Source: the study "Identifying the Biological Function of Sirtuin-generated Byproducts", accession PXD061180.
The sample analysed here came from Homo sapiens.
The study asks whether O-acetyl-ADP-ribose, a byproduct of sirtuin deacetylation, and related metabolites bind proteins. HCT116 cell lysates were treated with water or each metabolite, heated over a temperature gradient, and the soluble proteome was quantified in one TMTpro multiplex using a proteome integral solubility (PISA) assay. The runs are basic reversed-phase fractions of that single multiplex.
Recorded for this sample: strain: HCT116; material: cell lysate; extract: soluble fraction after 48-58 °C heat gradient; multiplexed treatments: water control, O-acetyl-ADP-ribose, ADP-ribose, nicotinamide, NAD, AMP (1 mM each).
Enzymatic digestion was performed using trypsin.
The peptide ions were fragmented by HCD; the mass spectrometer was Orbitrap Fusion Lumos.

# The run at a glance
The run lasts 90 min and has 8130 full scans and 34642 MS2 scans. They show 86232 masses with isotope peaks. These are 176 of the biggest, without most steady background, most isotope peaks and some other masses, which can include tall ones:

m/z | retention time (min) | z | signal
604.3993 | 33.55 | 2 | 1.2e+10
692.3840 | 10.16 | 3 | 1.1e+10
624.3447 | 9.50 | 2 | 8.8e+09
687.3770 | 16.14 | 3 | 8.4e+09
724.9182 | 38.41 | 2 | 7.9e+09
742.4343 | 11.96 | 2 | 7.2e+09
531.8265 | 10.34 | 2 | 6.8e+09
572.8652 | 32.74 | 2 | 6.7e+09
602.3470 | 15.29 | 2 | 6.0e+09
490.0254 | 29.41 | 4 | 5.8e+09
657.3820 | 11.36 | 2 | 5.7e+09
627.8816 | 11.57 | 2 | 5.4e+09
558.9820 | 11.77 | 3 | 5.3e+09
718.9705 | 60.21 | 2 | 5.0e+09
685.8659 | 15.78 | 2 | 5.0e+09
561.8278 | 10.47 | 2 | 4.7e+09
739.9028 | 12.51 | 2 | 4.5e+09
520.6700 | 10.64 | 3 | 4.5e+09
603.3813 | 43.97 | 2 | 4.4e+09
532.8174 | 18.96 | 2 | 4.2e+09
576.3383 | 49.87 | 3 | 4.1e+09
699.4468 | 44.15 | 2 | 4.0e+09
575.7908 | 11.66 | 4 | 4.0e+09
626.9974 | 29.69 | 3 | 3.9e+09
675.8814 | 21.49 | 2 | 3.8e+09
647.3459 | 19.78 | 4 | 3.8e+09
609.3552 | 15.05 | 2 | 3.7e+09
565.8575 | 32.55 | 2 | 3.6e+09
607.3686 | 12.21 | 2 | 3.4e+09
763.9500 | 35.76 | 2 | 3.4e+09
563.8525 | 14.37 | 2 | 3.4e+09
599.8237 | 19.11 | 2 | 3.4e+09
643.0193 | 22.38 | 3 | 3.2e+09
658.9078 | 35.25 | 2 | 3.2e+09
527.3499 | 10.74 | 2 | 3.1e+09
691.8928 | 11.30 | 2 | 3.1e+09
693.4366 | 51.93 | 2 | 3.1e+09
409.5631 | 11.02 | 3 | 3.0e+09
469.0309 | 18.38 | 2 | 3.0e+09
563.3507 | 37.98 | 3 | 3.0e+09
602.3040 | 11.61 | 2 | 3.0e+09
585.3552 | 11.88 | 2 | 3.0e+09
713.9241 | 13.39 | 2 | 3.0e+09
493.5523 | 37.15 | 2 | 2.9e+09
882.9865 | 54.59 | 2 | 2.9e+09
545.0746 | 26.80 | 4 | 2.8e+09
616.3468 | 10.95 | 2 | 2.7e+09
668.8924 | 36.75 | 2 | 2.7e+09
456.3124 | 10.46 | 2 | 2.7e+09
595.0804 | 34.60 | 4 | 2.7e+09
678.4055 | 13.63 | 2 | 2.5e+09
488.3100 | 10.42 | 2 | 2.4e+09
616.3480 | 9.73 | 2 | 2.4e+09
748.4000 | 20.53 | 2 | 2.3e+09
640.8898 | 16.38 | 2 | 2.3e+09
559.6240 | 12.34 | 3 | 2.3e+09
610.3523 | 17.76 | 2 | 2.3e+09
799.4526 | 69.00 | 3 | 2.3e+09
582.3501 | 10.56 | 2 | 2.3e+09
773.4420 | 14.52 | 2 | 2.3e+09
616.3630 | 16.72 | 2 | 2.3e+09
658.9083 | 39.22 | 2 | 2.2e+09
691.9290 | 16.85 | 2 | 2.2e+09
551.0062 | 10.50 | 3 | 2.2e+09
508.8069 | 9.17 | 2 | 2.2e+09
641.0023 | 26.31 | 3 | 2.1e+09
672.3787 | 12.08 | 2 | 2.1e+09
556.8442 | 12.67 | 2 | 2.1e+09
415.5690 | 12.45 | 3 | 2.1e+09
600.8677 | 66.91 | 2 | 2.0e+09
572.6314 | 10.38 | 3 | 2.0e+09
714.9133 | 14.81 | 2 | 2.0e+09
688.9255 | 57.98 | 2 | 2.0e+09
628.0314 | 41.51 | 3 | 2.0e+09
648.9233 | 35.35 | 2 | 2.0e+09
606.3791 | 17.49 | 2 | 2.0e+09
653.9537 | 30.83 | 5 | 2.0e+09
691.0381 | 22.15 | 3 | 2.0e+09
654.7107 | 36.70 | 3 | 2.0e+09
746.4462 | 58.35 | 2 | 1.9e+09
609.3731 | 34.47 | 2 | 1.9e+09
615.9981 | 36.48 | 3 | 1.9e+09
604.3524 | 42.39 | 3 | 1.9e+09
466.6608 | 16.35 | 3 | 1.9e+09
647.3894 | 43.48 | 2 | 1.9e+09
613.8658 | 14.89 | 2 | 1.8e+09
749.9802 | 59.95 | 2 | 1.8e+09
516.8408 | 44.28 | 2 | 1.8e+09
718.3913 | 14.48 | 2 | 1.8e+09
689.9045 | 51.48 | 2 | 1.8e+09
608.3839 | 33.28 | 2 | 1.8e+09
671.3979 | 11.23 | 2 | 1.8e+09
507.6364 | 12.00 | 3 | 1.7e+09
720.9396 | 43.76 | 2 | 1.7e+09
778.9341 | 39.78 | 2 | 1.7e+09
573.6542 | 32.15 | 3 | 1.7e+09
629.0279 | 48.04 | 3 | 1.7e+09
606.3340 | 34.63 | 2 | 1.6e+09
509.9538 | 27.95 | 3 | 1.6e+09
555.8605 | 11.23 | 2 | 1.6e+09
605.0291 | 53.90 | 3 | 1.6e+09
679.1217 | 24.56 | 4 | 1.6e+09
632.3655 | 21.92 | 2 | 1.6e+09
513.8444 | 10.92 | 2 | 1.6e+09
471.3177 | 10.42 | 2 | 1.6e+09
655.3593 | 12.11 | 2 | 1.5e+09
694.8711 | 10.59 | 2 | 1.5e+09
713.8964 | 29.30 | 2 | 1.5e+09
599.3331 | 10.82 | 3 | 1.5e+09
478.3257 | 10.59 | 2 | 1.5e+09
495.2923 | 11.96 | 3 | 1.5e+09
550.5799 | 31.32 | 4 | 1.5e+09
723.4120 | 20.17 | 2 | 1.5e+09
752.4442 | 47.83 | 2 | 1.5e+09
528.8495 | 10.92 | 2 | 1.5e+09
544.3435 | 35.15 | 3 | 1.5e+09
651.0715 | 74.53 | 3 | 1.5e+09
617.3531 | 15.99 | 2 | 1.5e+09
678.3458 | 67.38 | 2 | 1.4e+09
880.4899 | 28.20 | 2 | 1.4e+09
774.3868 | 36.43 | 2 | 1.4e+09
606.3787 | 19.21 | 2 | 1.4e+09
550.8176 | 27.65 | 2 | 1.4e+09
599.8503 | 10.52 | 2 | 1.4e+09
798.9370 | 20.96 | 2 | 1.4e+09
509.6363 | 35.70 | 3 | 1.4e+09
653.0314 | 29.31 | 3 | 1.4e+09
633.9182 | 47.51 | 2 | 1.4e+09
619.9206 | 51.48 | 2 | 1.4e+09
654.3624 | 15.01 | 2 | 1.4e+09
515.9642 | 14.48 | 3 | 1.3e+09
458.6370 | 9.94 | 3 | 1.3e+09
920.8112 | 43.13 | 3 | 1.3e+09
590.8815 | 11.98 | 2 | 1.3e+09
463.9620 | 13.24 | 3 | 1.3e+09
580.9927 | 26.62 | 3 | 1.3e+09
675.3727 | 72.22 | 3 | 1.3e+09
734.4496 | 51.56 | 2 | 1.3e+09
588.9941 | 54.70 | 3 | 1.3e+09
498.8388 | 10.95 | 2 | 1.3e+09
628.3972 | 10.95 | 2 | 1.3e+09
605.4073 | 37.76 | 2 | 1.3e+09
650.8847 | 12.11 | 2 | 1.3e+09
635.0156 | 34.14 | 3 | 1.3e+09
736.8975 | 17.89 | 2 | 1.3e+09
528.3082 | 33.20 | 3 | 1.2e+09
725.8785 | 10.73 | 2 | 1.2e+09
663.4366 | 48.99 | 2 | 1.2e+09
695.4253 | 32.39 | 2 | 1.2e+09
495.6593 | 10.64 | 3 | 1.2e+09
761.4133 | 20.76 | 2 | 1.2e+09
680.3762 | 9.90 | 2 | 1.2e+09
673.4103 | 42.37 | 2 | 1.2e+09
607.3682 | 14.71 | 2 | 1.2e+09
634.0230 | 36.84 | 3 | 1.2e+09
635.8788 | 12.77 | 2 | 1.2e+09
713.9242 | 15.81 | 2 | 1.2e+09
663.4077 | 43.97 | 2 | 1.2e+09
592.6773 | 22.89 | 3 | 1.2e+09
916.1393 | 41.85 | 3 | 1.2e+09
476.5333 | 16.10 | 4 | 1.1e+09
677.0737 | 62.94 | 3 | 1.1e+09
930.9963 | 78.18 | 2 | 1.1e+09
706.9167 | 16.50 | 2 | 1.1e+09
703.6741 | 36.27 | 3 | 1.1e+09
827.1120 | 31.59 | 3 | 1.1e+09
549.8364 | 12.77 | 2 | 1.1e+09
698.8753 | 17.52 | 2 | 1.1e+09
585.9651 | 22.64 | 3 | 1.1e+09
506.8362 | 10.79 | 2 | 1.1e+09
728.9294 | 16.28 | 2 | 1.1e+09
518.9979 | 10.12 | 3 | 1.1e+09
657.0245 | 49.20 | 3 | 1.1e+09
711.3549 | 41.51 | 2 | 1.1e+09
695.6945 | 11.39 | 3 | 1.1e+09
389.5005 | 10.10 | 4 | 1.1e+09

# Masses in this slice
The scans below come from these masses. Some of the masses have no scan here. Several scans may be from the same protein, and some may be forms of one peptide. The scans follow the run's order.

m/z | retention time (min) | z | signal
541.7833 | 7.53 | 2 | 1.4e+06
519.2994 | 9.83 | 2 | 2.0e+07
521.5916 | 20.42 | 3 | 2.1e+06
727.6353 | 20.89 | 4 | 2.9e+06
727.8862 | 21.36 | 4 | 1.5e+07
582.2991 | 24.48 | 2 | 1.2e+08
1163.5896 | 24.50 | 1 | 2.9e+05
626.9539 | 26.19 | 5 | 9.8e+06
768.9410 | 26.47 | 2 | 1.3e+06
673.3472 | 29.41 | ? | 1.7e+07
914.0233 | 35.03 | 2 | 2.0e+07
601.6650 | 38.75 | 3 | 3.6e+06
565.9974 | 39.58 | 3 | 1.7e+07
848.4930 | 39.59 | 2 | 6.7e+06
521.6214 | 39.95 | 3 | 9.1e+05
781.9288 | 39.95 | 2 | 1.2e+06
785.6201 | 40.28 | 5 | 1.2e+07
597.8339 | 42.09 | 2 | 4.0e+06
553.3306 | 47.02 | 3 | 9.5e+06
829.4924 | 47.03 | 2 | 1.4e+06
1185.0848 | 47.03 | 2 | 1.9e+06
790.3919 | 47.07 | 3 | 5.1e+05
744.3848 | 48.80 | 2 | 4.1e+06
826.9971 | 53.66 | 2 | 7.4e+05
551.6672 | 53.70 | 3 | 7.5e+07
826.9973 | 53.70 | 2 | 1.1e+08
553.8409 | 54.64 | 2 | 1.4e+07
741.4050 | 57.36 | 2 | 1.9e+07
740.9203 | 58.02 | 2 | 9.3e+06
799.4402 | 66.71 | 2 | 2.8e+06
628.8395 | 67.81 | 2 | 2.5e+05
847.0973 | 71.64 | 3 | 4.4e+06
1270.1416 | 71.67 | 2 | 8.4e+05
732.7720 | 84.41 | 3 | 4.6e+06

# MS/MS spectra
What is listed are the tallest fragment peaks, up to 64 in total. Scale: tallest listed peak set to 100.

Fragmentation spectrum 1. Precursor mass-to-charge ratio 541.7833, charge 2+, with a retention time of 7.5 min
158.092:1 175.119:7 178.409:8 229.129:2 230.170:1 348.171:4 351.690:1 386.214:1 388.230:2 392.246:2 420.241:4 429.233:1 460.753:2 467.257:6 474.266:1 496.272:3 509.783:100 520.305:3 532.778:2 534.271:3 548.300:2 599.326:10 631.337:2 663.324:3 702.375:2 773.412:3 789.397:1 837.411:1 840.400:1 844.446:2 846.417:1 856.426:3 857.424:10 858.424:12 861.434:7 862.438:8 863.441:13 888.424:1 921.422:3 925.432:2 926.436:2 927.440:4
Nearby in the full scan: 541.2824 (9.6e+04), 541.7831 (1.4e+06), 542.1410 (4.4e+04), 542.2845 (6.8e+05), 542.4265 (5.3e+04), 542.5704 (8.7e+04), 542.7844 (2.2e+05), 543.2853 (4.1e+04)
Best candidate: (tmtpro)-DQM(ox)AAAR [0.90]
Protein: Catenin alpha-1 (CTNNA1, P35221)
What each peak is:
mz,ion
158.092,y1-NH3
175.119,y1
229.129,y2-NH3
388.230,y4
392.246,a1
420.241,b1
509.783,prec-CH4SO 2+
520.305,a2
532.778,prec-H2O 2+
548.300,b2
599.326,y6-CH4SO
631.337,b3-CH4SO
663.324,y6
702.375,b4-CH4SO
773.412,b5-CH4SO
837.411,b5
844.446,b6-CH4SO

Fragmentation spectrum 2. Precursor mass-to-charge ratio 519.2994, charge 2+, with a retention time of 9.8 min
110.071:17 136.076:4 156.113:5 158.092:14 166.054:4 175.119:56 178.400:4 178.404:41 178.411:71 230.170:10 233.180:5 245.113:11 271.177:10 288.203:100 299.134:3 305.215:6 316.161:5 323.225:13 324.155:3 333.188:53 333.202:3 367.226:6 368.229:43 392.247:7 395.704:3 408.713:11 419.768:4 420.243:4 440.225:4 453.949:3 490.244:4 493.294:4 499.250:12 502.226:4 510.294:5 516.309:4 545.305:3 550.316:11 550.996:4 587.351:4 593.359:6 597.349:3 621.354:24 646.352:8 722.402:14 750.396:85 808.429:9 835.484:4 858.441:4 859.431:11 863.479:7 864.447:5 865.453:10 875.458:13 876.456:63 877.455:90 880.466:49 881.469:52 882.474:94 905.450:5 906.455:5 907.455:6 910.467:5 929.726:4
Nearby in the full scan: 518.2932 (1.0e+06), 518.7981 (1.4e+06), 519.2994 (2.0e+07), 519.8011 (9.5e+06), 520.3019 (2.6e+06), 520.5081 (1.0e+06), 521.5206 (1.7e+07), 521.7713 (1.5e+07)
Best candidate: (tmtpro)-SGTAELR [0.35]
Protein: Protocadherin gamma-C4 (PCDHGC4, Q9Y5F7), if the peptide is right
What each peak is:
mz,ion
158.092,y1-NH3
175.119,y1
271.177,y2-NH3
288.203,y2
305.215,cleaved tag
392.247,b1
510.294,prec-H2O 2+
550.316,b3
593.359,a4
621.354,b4
646.352,y6
722.402,a5
750.396,b5
835.484,a6
863.479,b6

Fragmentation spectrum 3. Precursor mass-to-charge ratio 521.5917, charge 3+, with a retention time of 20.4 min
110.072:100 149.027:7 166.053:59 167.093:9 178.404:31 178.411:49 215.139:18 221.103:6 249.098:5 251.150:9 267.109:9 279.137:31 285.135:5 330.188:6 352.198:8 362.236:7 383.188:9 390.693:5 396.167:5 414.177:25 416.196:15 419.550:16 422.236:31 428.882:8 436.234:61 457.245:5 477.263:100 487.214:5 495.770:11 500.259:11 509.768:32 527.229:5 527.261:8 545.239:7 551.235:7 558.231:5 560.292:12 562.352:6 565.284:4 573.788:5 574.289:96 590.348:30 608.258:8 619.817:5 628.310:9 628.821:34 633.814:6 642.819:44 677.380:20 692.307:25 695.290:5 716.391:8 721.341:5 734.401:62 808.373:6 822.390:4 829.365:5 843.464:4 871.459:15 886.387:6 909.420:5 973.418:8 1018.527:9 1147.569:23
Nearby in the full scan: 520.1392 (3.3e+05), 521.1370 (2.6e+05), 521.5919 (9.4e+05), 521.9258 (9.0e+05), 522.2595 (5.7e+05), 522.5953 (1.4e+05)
Best candidate: (tmtpro)-GDLSGHFEHLM(ox) [0.99]
Protein: Annexin A3 (ANXA3, P12429)
What each peak is:
mz,ion
110.072,immonium H
166.053,y1
215.139,y2-CH4SO
249.098,int EH-H2O
251.150,int HL
267.109,int EH
279.137,y2
285.135,int HF
352.198,y3-CH4SO
362.236,b1
396.167,int HFE-H2O
414.177,int HFE
416.196,y3
436.234,b6 2+
477.263,b2
487.214,y8 2+
500.259,prec-CH4SO 3+
509.768,b7 2+
527.229,y4-H2O
527.261,int FEHL
545.239,y4
551.235,int HFEH
562.352,a3
565.284,b8-H2O 2+
574.289,b8 2+
590.348,b3
628.310,y5-CH4SO
633.814,b9-H2O 2+
642.819,b9 2+
677.380,b4
692.307,y5
716.391,b5-H2O
734.401,b5
822.390,y7-CH4SO
829.365,y6
843.464,a6
871.459,b6
886.387,y7
909.420,y8-CH4SO
973.418,y8
1018.527,b7
1147.569,b8

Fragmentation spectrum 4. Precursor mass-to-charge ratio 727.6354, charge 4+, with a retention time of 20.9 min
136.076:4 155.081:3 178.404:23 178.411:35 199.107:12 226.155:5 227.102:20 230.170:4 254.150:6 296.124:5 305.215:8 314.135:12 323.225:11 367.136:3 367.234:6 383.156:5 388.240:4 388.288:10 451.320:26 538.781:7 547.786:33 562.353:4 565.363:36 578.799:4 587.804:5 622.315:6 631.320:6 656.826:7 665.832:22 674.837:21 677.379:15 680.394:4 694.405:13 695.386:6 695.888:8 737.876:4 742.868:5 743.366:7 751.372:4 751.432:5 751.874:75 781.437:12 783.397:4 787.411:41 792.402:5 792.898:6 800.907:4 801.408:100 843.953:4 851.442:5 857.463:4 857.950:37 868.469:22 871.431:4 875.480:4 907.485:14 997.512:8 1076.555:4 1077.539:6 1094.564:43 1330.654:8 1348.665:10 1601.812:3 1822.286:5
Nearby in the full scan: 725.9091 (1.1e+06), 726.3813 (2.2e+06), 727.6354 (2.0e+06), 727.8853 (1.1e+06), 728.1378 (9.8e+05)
Best candidate: (tmtpro)-NDHLTSTTSSPGVIVPESSENK(tmtpro) [0.99]
Protein: Geminin (GMNN, O75496)
What each peak is:
mz,ion
155.081,int PG
199.107,int PE-CO
227.102,int PE
254.150,int PGV
296.124,int PES-H2O
305.215,cleaved tag
314.135,int PES
367.234,int PGVI
451.320,y1
538.781,y7-H2O 2+
547.786,y7 2+
565.363,y2
578.799,b8-H2O 2+
587.804,b8 2+
622.315,b9-H2O 2+
631.320,b9 2+
665.832,b10-H2O 2+
674.837,b10 2+
677.379,y3-NH3
694.405,y3
742.868,b12-H2O 2+
743.366,b12-NH3 2+
751.874,b12 2+
781.437,y4
792.402,b13-H2O 2+
792.898,b13-NH3 2+
801.408,b13 2+
851.442,y5-NH3
857.950,b14 2+
868.469,y5
907.485,b15 2+
997.512,y6
1076.555,y7-H2O
1077.539,y7-NH3
1094.564,y7
1330.654,b10-H2O
1348.665,b10
1601.812,b13

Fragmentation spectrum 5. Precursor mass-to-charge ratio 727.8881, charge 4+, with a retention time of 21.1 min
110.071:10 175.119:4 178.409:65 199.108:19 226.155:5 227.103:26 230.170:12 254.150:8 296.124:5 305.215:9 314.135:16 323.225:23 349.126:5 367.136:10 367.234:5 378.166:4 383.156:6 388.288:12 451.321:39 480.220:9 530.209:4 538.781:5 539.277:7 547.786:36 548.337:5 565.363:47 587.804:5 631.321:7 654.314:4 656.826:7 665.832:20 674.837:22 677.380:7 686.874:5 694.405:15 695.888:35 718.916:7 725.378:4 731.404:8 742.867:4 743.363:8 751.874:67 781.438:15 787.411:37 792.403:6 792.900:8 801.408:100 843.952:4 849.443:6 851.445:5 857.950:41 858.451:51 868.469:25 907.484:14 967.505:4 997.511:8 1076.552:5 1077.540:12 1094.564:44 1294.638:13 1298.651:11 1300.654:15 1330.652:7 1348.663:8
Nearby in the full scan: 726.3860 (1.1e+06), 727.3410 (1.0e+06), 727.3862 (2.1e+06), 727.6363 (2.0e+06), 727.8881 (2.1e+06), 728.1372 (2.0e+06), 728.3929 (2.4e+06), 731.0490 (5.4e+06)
Best candidate: (tmtpro)-NDHLTSTTSSPGVIVPESSENK(tmtpro) at M+1 [0.99]
Protein: Geminin (GMNN, O75496)
What each peak is:
mz,ion
110.071,immonium H
199.108,int PE-CO
227.103,int PE
254.150,int PGV
296.124,int PES-H2O
305.215,cleaved tag
314.135,int PES
367.234,int PGVI
451.321,y1
530.209,int PESSE
538.781,y7-H2O 2+
539.277,y7-NH3 2+
547.786,y7 2+
548.337,y2-NH3
565.363,y2
587.804,b8 2+
631.321,b9 2+
654.314,b3-NH3
665.832,b10-H2O 2+
674.837,b10 2+
677.380,y3-NH3
694.405,y3
742.867,b12-H2O 2+
743.363,b12-NH3 2+
751.874,b12 2+
781.438,y4
792.403,b13-H2O 2+
792.900,b13-NH3 2+
801.408,b13 2+
849.443,b14-NH3 2+
851.445,y5-NH3
857.950,b14 2+
858.451,b14 2+ 13C
868.469,y5
907.484,b15 2+
997.511,y6
1076.552,y7-H2O
1077.540,y7-NH3
1094.564,y7
1330.652,b10-H2O
1348.663,b10

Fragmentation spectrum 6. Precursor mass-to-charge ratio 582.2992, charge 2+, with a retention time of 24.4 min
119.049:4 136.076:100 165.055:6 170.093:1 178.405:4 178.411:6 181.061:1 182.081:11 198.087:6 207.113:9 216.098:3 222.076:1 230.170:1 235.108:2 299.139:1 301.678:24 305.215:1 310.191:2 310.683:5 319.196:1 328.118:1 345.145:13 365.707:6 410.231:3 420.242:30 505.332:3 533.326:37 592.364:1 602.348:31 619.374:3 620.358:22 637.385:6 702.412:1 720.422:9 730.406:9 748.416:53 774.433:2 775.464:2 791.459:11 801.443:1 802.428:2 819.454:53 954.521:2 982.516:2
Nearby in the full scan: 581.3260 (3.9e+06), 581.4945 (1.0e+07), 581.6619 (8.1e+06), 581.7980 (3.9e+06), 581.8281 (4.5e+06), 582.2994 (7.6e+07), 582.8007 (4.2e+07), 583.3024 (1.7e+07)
Best candidate: (tmtpro)-DISQAYY [0.99]
Protein: Annexin A3 (ANXA3, P12429)
What each peak is:
mz,ion
136.076,immonium Y
182.081,y1
198.087,int SQ-H2O
207.113,int AY-CO
216.098,int SQ
235.108,int AY
305.215,cleaved tag
345.145,y2
420.242,b1
505.332,a2
533.326,b2
592.364,a3
602.348,b3-H2O
620.358,b3
720.422,a4
730.406,b4-H2O
748.416,b4
791.459,a5
801.443,b5-H2O
802.428,b5-NH3
819.454,b5
954.521,a6
982.516,b6

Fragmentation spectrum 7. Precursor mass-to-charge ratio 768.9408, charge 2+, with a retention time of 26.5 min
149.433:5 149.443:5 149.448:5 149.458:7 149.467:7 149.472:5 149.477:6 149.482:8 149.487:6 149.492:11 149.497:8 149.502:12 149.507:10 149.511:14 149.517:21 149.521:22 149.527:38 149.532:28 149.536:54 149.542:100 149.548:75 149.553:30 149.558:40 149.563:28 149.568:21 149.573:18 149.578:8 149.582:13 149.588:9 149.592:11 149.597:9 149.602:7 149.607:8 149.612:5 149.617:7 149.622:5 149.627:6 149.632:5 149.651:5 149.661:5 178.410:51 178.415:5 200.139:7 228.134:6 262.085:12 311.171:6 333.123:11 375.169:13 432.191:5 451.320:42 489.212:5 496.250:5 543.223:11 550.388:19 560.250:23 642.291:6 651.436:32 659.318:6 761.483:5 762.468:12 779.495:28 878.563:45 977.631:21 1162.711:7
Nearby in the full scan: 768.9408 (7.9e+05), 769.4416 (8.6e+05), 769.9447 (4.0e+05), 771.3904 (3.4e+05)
Best candidate: NLM(ox)NAVVQTVK(tmtpro) [0.99]
Protein: Catenin alpha-1 (CTNNA1, P35221) (or a close relative)
What each peak is:
mz,ion
200.139,a2
228.134,b2
311.171,b3-CH4SO
333.123,int M(ox)NA
375.169,b3
432.191,int M(ox)NAV
451.320,y1
489.212,b4
496.250,b5-CH4SO
543.223,b5-NH3
550.388,y2
560.250,b5
642.291,b6-NH3
651.436,y3
659.318,b6
761.483,y4-H2O
762.468,y4-NH3
779.495,y4
878.563,y5
977.631,y6
1162.711,y8

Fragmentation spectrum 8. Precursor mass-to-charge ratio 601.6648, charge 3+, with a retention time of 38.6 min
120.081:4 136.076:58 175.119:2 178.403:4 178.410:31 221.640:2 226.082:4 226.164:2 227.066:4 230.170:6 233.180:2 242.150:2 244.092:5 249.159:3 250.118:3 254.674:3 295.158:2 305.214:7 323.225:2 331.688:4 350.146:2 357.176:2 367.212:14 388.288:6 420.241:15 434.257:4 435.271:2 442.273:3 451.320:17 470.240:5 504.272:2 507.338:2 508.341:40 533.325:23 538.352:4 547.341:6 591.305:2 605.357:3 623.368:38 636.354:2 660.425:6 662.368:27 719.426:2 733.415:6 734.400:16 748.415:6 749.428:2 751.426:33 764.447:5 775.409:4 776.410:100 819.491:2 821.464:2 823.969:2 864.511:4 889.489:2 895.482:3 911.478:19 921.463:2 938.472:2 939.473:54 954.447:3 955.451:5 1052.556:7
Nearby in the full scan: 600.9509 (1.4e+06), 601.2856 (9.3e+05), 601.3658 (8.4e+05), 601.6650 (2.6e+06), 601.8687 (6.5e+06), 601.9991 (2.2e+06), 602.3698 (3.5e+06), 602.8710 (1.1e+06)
Best candidate: (tmtpro)-DIENYIQDGK(tmtpro) [0.99]
Protein: DNA repair protein RAD50 (RAD50, Q92878)
What each peak is:
mz,ion
136.076,immonium Y
226.082,int EN-H2O
226.164,y1 2+
242.150,int IQ
244.092,int EN
254.674,y2 2+
305.214,cleaved tag
357.176,int IEN
367.212,y4-H2O 2+
420.241,b1
451.320,y1
508.341,y2
533.325,b2
605.357,y3-H2O
623.368,y3
662.368,b3
733.415,y4-H2O
734.400,y4-NH3
748.415,a4
751.426,y4
776.410,b4
864.511,y5
911.478,a5
921.463,b5-H2O
939.473,b5
1052.556,b6

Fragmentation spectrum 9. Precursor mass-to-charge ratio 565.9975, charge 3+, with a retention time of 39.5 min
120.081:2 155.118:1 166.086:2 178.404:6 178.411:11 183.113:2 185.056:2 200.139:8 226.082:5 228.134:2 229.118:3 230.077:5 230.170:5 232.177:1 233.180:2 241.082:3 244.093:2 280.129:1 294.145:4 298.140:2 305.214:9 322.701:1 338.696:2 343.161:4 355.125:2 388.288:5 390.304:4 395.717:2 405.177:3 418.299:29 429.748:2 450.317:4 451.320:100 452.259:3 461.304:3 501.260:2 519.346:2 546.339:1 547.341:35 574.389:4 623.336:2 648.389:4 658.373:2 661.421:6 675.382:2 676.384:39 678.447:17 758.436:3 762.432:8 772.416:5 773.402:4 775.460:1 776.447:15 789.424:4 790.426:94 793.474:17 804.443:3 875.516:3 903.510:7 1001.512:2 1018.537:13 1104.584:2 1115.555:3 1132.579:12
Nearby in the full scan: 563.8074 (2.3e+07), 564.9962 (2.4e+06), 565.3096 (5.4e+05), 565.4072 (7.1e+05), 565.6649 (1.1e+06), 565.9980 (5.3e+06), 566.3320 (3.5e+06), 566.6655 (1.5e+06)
Best candidate: (tmtpro)-LEENIDNIK(tmtpro) [0.99]
Protein: DNA repair protein RAD50 (RAD50, Q92878)
What each peak is:
mz,ion
200.139,int NI-CO
226.082,int EN-H2O
228.134,int NI
229.118,int ID
230.077,int DN
244.093,int EN
305.214,cleaved tag
343.161,int NID
390.304,a1
418.299,b1
451.320,y1
519.346,a2
547.341,b2
648.389,a3
658.373,b3-H2O
661.421,y3-NH3
676.384,b3
678.447,y3
762.432,a4
772.416,b4-H2O
773.402,b4-NH3
775.460,y4-H2O
776.447,y4-NH3
790.426,b4
793.474,y4
875.516,a5
903.510,b5
1001.512,b6-NH3
1018.537,b6
1104.584,a7
1115.555,b7-NH3
1132.579,b7

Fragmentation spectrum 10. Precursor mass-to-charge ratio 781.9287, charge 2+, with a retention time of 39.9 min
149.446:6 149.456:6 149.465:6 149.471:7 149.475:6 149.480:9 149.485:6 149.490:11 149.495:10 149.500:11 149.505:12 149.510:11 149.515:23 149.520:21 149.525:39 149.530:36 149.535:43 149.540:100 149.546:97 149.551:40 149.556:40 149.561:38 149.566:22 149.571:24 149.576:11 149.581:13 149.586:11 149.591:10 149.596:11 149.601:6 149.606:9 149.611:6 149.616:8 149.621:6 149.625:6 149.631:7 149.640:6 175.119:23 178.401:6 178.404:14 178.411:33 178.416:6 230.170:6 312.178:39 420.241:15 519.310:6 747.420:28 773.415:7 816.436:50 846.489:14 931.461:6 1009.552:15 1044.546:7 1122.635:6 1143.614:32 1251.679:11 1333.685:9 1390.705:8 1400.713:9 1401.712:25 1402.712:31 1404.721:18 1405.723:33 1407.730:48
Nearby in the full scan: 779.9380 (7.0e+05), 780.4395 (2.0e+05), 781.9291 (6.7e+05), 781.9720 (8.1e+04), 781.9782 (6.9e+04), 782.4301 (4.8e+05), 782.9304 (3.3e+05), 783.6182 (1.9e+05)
Best candidate: (tmtpro)-DVLDVYIEHR [0.99]
Protein: DNA replication licensing factor MCM7 (MCM7, P33993)
What each peak is:
mz,ion
175.119,y1
312.178,y2
420.241,b1
519.310,b2
747.420,b4
773.415,prec-NH3 2+
816.436,y6
846.489,b5
931.461,y7
1009.552,b6
1044.546,y8
1122.635,b7
1143.614,y9
1251.679,b8

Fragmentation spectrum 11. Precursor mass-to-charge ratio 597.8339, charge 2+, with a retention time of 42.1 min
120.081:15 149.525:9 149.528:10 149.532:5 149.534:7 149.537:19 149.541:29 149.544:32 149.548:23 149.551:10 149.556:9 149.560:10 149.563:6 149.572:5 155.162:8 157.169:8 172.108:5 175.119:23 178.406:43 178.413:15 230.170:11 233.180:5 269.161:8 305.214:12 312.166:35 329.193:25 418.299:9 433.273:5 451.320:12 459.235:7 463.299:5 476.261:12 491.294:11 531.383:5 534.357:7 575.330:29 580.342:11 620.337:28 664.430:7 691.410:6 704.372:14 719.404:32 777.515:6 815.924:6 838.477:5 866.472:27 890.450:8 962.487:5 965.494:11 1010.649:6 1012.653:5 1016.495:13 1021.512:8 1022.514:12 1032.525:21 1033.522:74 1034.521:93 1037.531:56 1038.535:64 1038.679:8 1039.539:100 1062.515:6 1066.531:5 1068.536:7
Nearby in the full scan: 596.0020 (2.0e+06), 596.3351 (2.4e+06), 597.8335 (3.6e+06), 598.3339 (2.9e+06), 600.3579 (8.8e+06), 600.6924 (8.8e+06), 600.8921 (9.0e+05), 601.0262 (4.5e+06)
Best candidate: (tmtpro)-WEVFPGR [0.98]
Protein: Palmitoyltransferase ZDHHC18 (ZDHHC18, Q9NUE0) (or a close relative)
What each peak is:
mz,ion
120.081,immonium F
175.119,y1
305.214,cleaved tag
312.166,y3-NH3
329.193,y3
459.235,y4-NH3
463.299,a1
476.261,y4
491.294,b1
575.330,y5
620.337,b2
691.410,a3
704.372,y6
719.404,b3
838.477,a4
866.472,b4

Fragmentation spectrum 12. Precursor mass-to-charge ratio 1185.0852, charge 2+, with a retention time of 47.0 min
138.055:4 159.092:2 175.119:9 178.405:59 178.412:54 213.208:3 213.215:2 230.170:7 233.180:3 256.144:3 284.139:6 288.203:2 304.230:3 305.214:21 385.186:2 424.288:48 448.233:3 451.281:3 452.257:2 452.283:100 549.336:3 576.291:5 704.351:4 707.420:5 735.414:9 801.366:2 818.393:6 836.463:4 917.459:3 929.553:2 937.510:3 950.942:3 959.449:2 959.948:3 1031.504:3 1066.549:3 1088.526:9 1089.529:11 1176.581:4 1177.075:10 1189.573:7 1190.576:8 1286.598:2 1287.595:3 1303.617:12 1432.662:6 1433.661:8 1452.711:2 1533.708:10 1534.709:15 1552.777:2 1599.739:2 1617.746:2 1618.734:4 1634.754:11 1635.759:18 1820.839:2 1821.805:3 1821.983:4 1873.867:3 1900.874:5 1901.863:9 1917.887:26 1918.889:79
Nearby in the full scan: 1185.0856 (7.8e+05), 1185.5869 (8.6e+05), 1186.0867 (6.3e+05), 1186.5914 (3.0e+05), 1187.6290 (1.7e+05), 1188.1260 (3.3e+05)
Best candidate: (tmtpro)-FPWTTENTGNVNQQC(cam)IR [0.99]
Protein: cGMP-specific 3',5'-cyclic phosphodiesterase (PDE5A, O76074)
What each peak is:
mz,ion
159.092,immonium W
175.119,y1
256.144,int PW-CO
284.139,int PW
288.203,y2
305.214,cleaved tag
385.186,int PWT
424.288,a1
448.233,y3
452.283,b1
549.336,b2
576.291,y4
704.351,y5
707.420,a3
735.414,b3
801.366,y6-NH3
818.393,y6
836.463,b4
917.459,y7
937.510,b5
950.942,y16-NH3 2+
959.449,y16 2+
959.948,y16 2+ 13C
1031.504,y8
1066.549,b6
1088.526,y9
1089.529,y9 13C
1176.581,prec-NH3 2+
1177.075,prec-NH3 2+ 13C
1189.573,y10
1190.576,y10 13C
1286.598,y11-NH3
1287.595,y11-NH3 13C
1303.617,y11
1432.662,y12
1433.661,y12 13C
1452.711,b10
1533.708,y13
1534.709,y13 13C
1634.754,y14
1635.759,y14 13C
1820.839,y15
1900.874,y16-NH3
1901.863,y16-NH3 13C
1917.887,y16

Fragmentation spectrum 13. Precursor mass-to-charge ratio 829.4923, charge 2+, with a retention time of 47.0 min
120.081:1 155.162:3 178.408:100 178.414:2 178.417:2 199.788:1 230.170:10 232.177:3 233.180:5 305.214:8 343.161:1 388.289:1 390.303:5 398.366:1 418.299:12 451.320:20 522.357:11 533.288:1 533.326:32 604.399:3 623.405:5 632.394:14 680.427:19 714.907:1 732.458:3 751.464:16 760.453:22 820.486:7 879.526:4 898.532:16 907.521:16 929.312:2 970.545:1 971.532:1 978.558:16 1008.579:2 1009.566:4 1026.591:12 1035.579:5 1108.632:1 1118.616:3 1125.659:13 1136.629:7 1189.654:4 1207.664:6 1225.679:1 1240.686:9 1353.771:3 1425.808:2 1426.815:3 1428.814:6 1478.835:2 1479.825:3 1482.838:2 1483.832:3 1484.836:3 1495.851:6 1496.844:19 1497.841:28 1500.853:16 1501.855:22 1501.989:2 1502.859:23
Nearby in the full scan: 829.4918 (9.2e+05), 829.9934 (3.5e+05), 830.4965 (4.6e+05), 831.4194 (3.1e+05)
Best candidate: (tmtpro)-LDVQFAGTAK(tmtpro) [0.99]
Protein: Filamin-C (FLNC, Q14315)
What each peak is:
mz,ion
120.081,immonium F
305.214,cleaved tag
343.161,int DVQ
390.303,a1
418.299,b1
451.320,y1
522.357,y2
533.326,b2
604.399,a3
623.405,y3
632.394,b3
680.427,y4
732.458,a4
751.464,y5
760.453,b4
820.486,prec-H2O 2+
879.526,a5
898.532,y6
907.521,b5
978.558,b6
1008.579,y7-H2O
1009.566,y7-NH3
1026.591,y7
1035.579,b7
1108.632,y8-NH3
1118.616,b8-H2O
1125.659,y8
1136.629,b8
1189.654,b9-H2O
1207.664,b9
1240.686,y9

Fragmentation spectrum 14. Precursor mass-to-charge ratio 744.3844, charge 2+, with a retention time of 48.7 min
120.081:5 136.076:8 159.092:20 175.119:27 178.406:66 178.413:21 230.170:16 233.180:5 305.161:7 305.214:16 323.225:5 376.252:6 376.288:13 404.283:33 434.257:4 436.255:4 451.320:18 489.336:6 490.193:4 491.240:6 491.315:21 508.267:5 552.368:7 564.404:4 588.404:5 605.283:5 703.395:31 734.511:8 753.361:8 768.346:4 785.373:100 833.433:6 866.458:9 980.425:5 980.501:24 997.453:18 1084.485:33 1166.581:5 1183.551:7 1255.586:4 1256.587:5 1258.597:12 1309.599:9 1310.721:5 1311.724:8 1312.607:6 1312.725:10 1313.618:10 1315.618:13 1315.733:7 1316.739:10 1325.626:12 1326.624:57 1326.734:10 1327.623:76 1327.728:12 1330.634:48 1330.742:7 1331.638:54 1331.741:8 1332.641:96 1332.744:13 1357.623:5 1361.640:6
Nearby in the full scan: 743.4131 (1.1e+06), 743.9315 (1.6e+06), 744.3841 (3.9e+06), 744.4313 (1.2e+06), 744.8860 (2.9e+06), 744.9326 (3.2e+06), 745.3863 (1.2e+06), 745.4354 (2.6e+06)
Best candidate: (tmtpro)-VSPDYNWFR [0.99]
Protein: Maspardin (SPG21, Q9NZD8)
What each peak is:
mz,ion
120.081,immonium F
136.076,immonium Y
159.092,immonium W
175.119,y1
305.161,y2-NH3
305.214,cleaved tag
376.288,a1
404.283,b1
490.193,int PDYN
491.240,y3-NH3
491.315,b2
508.267,y3
605.283,y4-NH3
703.395,b4
768.346,y5-NH3
785.373,y5
866.458,b5
980.425,y7-NH3
980.501,b6
997.453,y7
1084.485,y8
1166.581,b7

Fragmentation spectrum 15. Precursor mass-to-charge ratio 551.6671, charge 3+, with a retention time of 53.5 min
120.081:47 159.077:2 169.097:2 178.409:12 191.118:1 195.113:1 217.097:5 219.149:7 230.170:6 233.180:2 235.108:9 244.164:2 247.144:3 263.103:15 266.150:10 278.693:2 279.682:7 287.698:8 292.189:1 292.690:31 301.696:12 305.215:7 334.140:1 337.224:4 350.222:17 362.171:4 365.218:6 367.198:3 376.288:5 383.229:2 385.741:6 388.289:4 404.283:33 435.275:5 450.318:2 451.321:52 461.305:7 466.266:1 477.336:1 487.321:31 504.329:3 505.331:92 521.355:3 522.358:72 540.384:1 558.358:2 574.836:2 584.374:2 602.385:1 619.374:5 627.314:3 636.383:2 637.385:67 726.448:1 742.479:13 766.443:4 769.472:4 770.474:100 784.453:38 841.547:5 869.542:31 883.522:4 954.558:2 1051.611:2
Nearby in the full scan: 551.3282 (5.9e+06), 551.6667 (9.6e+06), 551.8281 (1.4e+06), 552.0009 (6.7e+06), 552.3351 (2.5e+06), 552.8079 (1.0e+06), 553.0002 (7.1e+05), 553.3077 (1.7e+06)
Best candidate: (tmtpro)-VTPPAVFDAK(tmtpro) [0.99]
Protein: Annexin A3 (ANXA3, P12429)
What each peak is:
mz,ion
120.081,immonium F
169.097,int PA
195.113,int PP
219.149,int VF-CO
235.108,int FD-CO
247.144,int VF
263.103,int FD
266.150,int PPA
305.215,cleaved tag
334.140,int FDA
362.171,int VFD
365.218,int PPAV
367.198,int TPPA
376.288,a1
404.283,b1
451.321,y1
477.336,a2
487.321,b2-H2O
505.331,b2
522.358,y2
574.836,y8 2+
584.374,b3-H2O
602.385,b3
619.374,y3-H2O
627.314,int PPAVFD
637.385,y3
742.479,a5
766.443,y4-H2O
770.474,b5
784.453,y4
841.547,a6
869.542,b6
883.522,y5
954.558,y6
1051.611,y7

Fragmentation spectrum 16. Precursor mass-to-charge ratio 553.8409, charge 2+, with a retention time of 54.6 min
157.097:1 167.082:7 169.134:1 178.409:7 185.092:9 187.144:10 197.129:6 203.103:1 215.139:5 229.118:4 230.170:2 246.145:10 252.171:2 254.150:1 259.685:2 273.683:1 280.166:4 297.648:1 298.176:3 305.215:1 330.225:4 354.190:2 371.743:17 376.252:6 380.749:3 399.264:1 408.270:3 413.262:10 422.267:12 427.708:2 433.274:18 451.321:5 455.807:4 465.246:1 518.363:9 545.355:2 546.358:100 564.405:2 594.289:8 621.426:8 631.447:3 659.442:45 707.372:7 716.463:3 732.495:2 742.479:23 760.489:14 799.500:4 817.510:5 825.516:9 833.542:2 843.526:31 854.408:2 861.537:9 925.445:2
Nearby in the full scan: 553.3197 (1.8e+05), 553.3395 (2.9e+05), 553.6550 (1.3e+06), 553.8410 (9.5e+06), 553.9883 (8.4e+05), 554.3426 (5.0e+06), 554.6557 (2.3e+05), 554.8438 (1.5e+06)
Best candidate: (tmtpro)-AGILTTLN [0.99]
Protein: DNA replication licensing factor MCM7 (MCM7, P33993)
What each peak is:
mz,ion
185.092,int TT-H2O
187.144,int LT-CO
197.129,int LT-H2O
203.103,int TT
215.139,int LT
229.118,y2-NH3
246.145,y2
305.215,cleaved tag
376.252,b1
433.274,b2
518.363,a3
546.358,b3
631.447,a4
659.442,b4
732.495,a5
742.479,b5-H2O
760.489,b5
833.542,a6
843.526,b6-H2O
861.537,b6

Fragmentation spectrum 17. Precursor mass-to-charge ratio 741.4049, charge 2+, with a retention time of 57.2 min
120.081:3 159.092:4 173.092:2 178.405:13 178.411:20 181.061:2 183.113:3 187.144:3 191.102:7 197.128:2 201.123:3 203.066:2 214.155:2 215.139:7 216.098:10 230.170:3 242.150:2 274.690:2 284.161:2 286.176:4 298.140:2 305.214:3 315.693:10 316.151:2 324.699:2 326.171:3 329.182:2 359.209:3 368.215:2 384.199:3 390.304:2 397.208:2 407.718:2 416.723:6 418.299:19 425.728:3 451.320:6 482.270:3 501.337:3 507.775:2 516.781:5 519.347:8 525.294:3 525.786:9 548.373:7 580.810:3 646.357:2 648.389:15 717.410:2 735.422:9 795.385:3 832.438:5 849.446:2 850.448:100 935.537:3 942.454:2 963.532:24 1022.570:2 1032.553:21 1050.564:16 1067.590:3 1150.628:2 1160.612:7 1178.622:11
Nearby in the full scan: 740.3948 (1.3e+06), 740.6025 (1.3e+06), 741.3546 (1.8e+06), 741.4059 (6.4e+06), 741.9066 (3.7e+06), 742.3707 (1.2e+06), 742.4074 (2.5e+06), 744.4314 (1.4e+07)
Best candidate: (tmtpro)-ITESDLSQLTA [0.99]
Protein: Filamin-C (FLNC, Q14315)
What each peak is:
mz,ion
173.092,y2-H2O
183.113,int LS-H2O
187.144,int LT-CO
191.102,y2
197.128,int LT-H2O
201.123,int LS
203.066,int SD
214.155,int QL-CO
215.139,int LT
216.098,int SQ
242.150,int QL
286.176,y3-H2O
298.140,int SDL-H2O
305.214,cleaved tag
316.151,int SDL
329.182,int LSQ
390.304,a1
418.299,b1
501.337,b2-H2O
519.347,b2
648.389,b3
717.410,b4-H2O
735.422,b4
832.438,b5-H2O
850.448,b5
935.537,a6
963.532,b6
1022.570,a7
1032.553,b7-H2O
1050.564,b7
1150.628,a8
1160.612,b8-H2O
1178.622,b8

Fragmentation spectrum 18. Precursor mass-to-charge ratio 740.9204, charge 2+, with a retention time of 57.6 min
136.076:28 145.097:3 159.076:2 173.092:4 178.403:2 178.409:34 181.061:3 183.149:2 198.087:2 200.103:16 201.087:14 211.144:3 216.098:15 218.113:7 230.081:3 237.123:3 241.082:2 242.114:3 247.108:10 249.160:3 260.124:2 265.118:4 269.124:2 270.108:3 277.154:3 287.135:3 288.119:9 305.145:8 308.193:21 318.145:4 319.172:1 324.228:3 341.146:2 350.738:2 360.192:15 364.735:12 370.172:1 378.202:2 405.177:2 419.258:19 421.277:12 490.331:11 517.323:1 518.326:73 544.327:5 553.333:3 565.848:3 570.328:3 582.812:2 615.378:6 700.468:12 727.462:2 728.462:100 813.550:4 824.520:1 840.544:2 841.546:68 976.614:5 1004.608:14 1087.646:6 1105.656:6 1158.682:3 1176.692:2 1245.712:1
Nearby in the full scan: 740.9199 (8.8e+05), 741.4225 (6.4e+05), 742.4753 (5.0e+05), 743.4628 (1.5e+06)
Best candidate: (tmtpro)-NVPILYTASQA [0.99]
Protein: Catenin alpha-1 (CTNNA1, P35221)
What each peak is:
mz,ion
136.076,immonium Y
145.097,int TA-CO
159.076,int AS
173.092,int TA
183.149,int PI-CO
198.087,int SQ-H2O
200.103,y2-H2O
201.087,y2-NH3
211.144,int PI
216.098,int SQ
218.113,y2
237.123,int YT-CO
242.114,int TAS-H2O
247.108,int YT-H2O
249.160,int LY-CO
260.124,int TAS
265.118,int YT
277.154,int LY
287.135,y3-H2O
288.119,y3-NH3
305.145,y3
324.228,int PIL
360.192,int LYT-H2O
378.202,int LYT
419.258,b1
490.331,a2
518.326,b2
615.378,b3
700.468,a4
728.462,b4
813.550,a5
824.520,b5-NH3
841.546,b5
976.614,a6
1004.608,b6
1087.646,b7-H2O
1105.656,b7
1158.682,b8-H2O
1176.692,b8
1245.712,b9-H2O

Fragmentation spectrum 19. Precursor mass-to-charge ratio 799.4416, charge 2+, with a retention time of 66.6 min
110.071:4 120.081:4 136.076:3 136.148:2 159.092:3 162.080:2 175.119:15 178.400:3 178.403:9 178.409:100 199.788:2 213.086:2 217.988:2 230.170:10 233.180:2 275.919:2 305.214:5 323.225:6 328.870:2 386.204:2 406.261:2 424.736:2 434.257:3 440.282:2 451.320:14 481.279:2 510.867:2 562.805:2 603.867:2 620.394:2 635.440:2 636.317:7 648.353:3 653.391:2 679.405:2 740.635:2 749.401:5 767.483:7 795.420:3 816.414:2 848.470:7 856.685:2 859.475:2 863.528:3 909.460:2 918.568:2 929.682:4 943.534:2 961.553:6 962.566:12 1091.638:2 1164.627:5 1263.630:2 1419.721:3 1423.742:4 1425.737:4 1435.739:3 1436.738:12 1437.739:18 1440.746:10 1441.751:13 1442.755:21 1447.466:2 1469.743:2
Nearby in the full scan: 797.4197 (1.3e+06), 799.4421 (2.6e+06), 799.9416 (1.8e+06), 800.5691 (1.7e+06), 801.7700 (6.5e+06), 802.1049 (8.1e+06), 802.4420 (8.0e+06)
Best candidate: (tmtpro)-ESDIVLYALDR [0.99]
Protein: 12S rRNA N(4)-cytidine methyltransferase METTL15 (METTL15, A6NJ78) (or a close relative)
What each peak is:
mz,ion
136.076,immonium Y
175.119,y1
305.214,cleaved tag
386.204,y3-NH3
406.261,a1
434.257,b1
636.317,b3
749.401,b4
848.470,b5
943.534,b6-H2O
961.553,b6
962.566,y8
1164.627,y10

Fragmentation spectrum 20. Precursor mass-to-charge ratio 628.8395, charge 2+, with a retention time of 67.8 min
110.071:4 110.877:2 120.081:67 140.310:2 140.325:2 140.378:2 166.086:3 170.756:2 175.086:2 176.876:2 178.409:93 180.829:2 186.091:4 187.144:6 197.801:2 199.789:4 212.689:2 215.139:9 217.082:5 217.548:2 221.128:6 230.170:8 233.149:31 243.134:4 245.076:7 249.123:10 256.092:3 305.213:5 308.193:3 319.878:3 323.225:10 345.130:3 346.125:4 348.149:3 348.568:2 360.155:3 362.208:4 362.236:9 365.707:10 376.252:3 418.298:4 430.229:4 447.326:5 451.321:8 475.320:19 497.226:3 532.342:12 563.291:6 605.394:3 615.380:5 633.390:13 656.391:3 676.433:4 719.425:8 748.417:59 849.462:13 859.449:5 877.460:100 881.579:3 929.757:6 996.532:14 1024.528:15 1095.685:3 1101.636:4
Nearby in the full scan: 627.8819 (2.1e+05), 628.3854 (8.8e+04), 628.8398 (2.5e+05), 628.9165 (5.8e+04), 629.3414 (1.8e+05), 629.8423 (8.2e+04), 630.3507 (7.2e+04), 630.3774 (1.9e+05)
Best candidate: (tmtpro)-GIGTDEFTL [0.99]
Protein: Annexin A3 (ANXA3, P12429)
What each peak is:
mz,ion
120.081,immonium F
215.139,y2-H2O
217.082,int TD
221.128,int FT-CO
233.149,y2
245.076,int DE
249.123,int FT
305.213,cleaved tag
346.125,int TDE
362.208,y3-H2O
362.236,b1
447.326,a2
475.320,b2
532.342,b3
605.394,a4
615.380,b4-H2O
633.390,b4
748.417,b5
849.462,a6
859.449,b6-H2O
877.460,b6
996.532,a7
1024.528,b7

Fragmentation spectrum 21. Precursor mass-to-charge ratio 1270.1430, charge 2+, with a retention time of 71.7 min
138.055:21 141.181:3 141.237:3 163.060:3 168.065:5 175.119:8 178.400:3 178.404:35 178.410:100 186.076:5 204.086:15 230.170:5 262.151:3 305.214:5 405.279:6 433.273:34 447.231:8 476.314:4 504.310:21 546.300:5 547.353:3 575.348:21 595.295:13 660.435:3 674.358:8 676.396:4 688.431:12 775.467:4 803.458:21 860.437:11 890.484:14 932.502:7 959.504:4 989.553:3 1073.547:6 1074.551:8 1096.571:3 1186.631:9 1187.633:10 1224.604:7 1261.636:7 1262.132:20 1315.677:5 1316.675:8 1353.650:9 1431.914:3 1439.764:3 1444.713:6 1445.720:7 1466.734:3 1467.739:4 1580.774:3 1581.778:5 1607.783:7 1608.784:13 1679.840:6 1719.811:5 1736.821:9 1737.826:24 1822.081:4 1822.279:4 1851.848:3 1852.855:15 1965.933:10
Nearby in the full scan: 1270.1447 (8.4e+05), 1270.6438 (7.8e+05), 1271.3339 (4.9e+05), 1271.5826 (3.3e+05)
Best candidate: (tmtpro)-QAALDEYEELNVWQVNASR [0.99]
Protein: DNA replication licensing factor MCM7 (MCM7, P33993)
What each peak is:
mz,ion
175.119,y1
262.151,y2
305.214,cleaved tag
405.279,a1
433.273,b1
447.231,y4
476.314,a2
504.310,b2
546.300,y5
547.353,a3
575.348,b3
660.435,a4
674.358,y6
688.431,b4
775.467,a5
803.458,b5
860.437,y7
932.502,b6
959.504,y8
1073.547,y9
1074.551,y9 13C
1186.631,y10
1187.633,y10 13C
1224.604,b8
1261.636,prec-NH3 2+
1262.132,prec-NH3 2+ 13C
1315.677,y11
1353.650,b9
1444.713,y12
1445.720,y12 13C
1466.734,b10
1467.739,b10 13C
1580.774,b11
1581.778,b11 13C
1607.783,y13
1608.784,y13 13C
1679.840,b12
1719.811,y14-NH3
1736.821,y14
1851.848,y15

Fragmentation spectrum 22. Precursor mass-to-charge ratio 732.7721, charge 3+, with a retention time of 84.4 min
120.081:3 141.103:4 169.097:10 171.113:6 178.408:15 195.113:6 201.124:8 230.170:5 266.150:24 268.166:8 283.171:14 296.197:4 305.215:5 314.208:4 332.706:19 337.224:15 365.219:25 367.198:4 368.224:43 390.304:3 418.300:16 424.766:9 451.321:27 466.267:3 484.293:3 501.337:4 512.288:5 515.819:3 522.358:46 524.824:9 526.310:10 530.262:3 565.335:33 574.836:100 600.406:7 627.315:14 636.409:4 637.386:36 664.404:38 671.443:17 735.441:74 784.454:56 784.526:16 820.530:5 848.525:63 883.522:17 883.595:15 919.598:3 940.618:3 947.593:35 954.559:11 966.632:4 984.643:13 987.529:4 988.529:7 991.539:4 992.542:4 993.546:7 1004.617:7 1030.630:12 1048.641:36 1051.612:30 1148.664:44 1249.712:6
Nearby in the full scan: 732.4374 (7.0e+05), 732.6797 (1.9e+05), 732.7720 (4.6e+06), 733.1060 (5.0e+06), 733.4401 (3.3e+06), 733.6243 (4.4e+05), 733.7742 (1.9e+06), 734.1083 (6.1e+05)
Compared with scan 15, the neutral mass is about 543.32 Da heavier. Shared peaks include scan 15's y1, y2, y3, y4, y5, y6, y7 and y8 2+. Moved by the same mass: scan 15's b1 to 947.593 (b6 here), b2 to 1048.641 (b7 here).
Best candidate: (tmtpro)-LM(ox)VALVTPPAVFDAK(tmtpro) [0.99]
Protein: Annexin A3 (ANXA3, P12429)
What each peak is:
mz,ion
120.081,immonium F
141.103,int PA-CO
169.097,int PA
171.113,int VA
195.113,int PP
201.124,int VT
266.150,int PPA
268.166,int PAV
296.197,int LVT-H2O
305.215,cleaved tag
314.208,int LVT
365.219,int PPAV
367.198,int TPPA
390.304,a1
418.300,b1
451.321,y1
501.337,b2-CH4SO
512.288,int PPAVF
522.358,y2
526.310,y7 2+
530.262,int PAVFD
565.335,b2
574.836,y8 2+
600.406,b3-CH4SO
627.315,int PPAVFD
636.409,a3
637.386,y3
664.404,b3
671.443,b4-CH4SO
735.441,b4
784.454,y4
784.526,b5-CH4SO
820.530,a5
848.525,b5
883.522,y5
883.595,b6-CH4SO
919.598,a6
947.593,b6
954.559,y6
984.643,b7-CH4SO
1030.630,b7-H2O
1048.641,b7
1051.612,y7
1148.664,y8
1249.712,y9

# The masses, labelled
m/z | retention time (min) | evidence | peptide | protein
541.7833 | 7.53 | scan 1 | (tmtpro)-DQM(ox)AAAR | CTNNA1
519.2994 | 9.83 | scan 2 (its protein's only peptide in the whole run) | (tmtpro)-SGTAELR (only a guess) | PCDHGC4, if the peptide is right (rests on one peptide)
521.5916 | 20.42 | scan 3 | (tmtpro)-GDLSGHFEHLM(ox) | ANXA3
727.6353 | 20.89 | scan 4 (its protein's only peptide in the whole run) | (tmtpro)-NDHLTSTTSSPGVIVPESSENK(tmtpro) | GMNN (rests on one peptide)
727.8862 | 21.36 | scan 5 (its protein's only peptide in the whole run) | (tmtpro)-NDHLTSTTSSPGVIVPESSENK(tmtpro) at M+1 | GMNN (rests on one peptide)
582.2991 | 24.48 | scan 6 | (tmtpro)-DISQAYY | ANXA3
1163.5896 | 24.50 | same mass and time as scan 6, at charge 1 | (tmtpro)-DISQAYY | ANXA3
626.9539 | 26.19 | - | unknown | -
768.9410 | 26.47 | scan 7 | NLM(ox)NAVVQTVK(tmtpro) | CTNNA1 (or a close relative)
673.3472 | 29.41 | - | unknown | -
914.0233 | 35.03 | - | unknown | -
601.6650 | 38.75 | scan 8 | (tmtpro)-DIENYIQDGK(tmtpro) | RAD50
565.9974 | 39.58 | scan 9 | (tmtpro)-LEENIDNIK(tmtpro) | RAD50
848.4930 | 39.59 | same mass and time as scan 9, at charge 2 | (tmtpro)-LEENIDNIK(tmtpro) | RAD50
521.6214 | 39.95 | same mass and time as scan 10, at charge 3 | (tmtpro)-DVLDVYIEHR | MCM7
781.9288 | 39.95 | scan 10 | (tmtpro)-DVLDVYIEHR | MCM7
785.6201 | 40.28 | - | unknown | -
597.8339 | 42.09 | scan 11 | (tmtpro)-WEVFPGR | ZDHHC18 (or a close relative)
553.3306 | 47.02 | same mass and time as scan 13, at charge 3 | (tmtpro)-LDVQFAGTAK(tmtpro) | FLNC
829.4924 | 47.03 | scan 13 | (tmtpro)-LDVQFAGTAK(tmtpro) | FLNC
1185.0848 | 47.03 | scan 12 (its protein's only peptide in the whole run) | (tmtpro)-FPWTTENTGNVNQQC(cam)IR | PDE5A (rests on one peptide)
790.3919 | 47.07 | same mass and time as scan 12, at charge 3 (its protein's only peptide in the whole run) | (tmtpro)-FPWTTENTGNVNQQC(cam)IR | PDE5A (rests on one peptide)
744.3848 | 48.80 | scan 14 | (tmtpro)-VSPDYNWFR | SPG21
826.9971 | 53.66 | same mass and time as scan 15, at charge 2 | (tmtpro)-VTPPAVFDAK(tmtpro) | ANXA3
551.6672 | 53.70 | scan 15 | (tmtpro)-VTPPAVFDAK(tmtpro) | ANXA3
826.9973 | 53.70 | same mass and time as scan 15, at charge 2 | (tmtpro)-VTPPAVFDAK(tmtpro) | ANXA3
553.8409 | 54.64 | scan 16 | (tmtpro)-AGILTTLN | MCM7
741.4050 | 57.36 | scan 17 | (tmtpro)-ITESDLSQLTA | FLNC
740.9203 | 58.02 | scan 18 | (tmtpro)-NVPILYTASQA | CTNNA1
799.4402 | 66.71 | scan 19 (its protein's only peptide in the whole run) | (tmtpro)-ESDIVLYALDR | METTL15 (or a close relative) (rests on one peptide)
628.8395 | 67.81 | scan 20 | (tmtpro)-GIGTDEFTL | ANXA3
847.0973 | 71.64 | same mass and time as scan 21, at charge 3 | (tmtpro)-QAALDEYEELNVWQVNASR | MCM7
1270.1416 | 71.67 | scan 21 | (tmtpro)-QAALDEYEELNVWQVNASR | MCM7
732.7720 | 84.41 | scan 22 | (tmtpro)-LM(ox)VALVTPPAVFDAK(tmtpro) | ANXA3

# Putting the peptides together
- Scans 1, 7 and 18: 3 peptides of Catenin alpha-1 (CTNNA1, P35221). These scans cover residues 205-211, 217-227 and 824-834 of its 906 residues. 1 of the peptides could also come from a close relative.
- Scans 3, 6, 15, 20 and 22: 5 peptides of Annexin A3 (ANXA3, P12429). These scans cover residues 74-97, 127-133 and 264-272 of its 323 residues.
- Scans 8 and 9: 2 peptides of DNA repair protein RAD50 (RAD50, Q92878). These scans cover residues 960-969 and 1060-1068 of its 1312 residues.
- Scans 10, 16 and 21: 3 peptides of DNA replication licensing factor MCM7 (MCM7, P33993). These scans cover residues 97-106, 472-479 and 695-713 of its 719 residues.
- Scans 13 and 17: 2 peptides of Filamin-C (FLNC, Q14315). These scans cover residues 902-911 and 1969-1979 of its 2725 residues.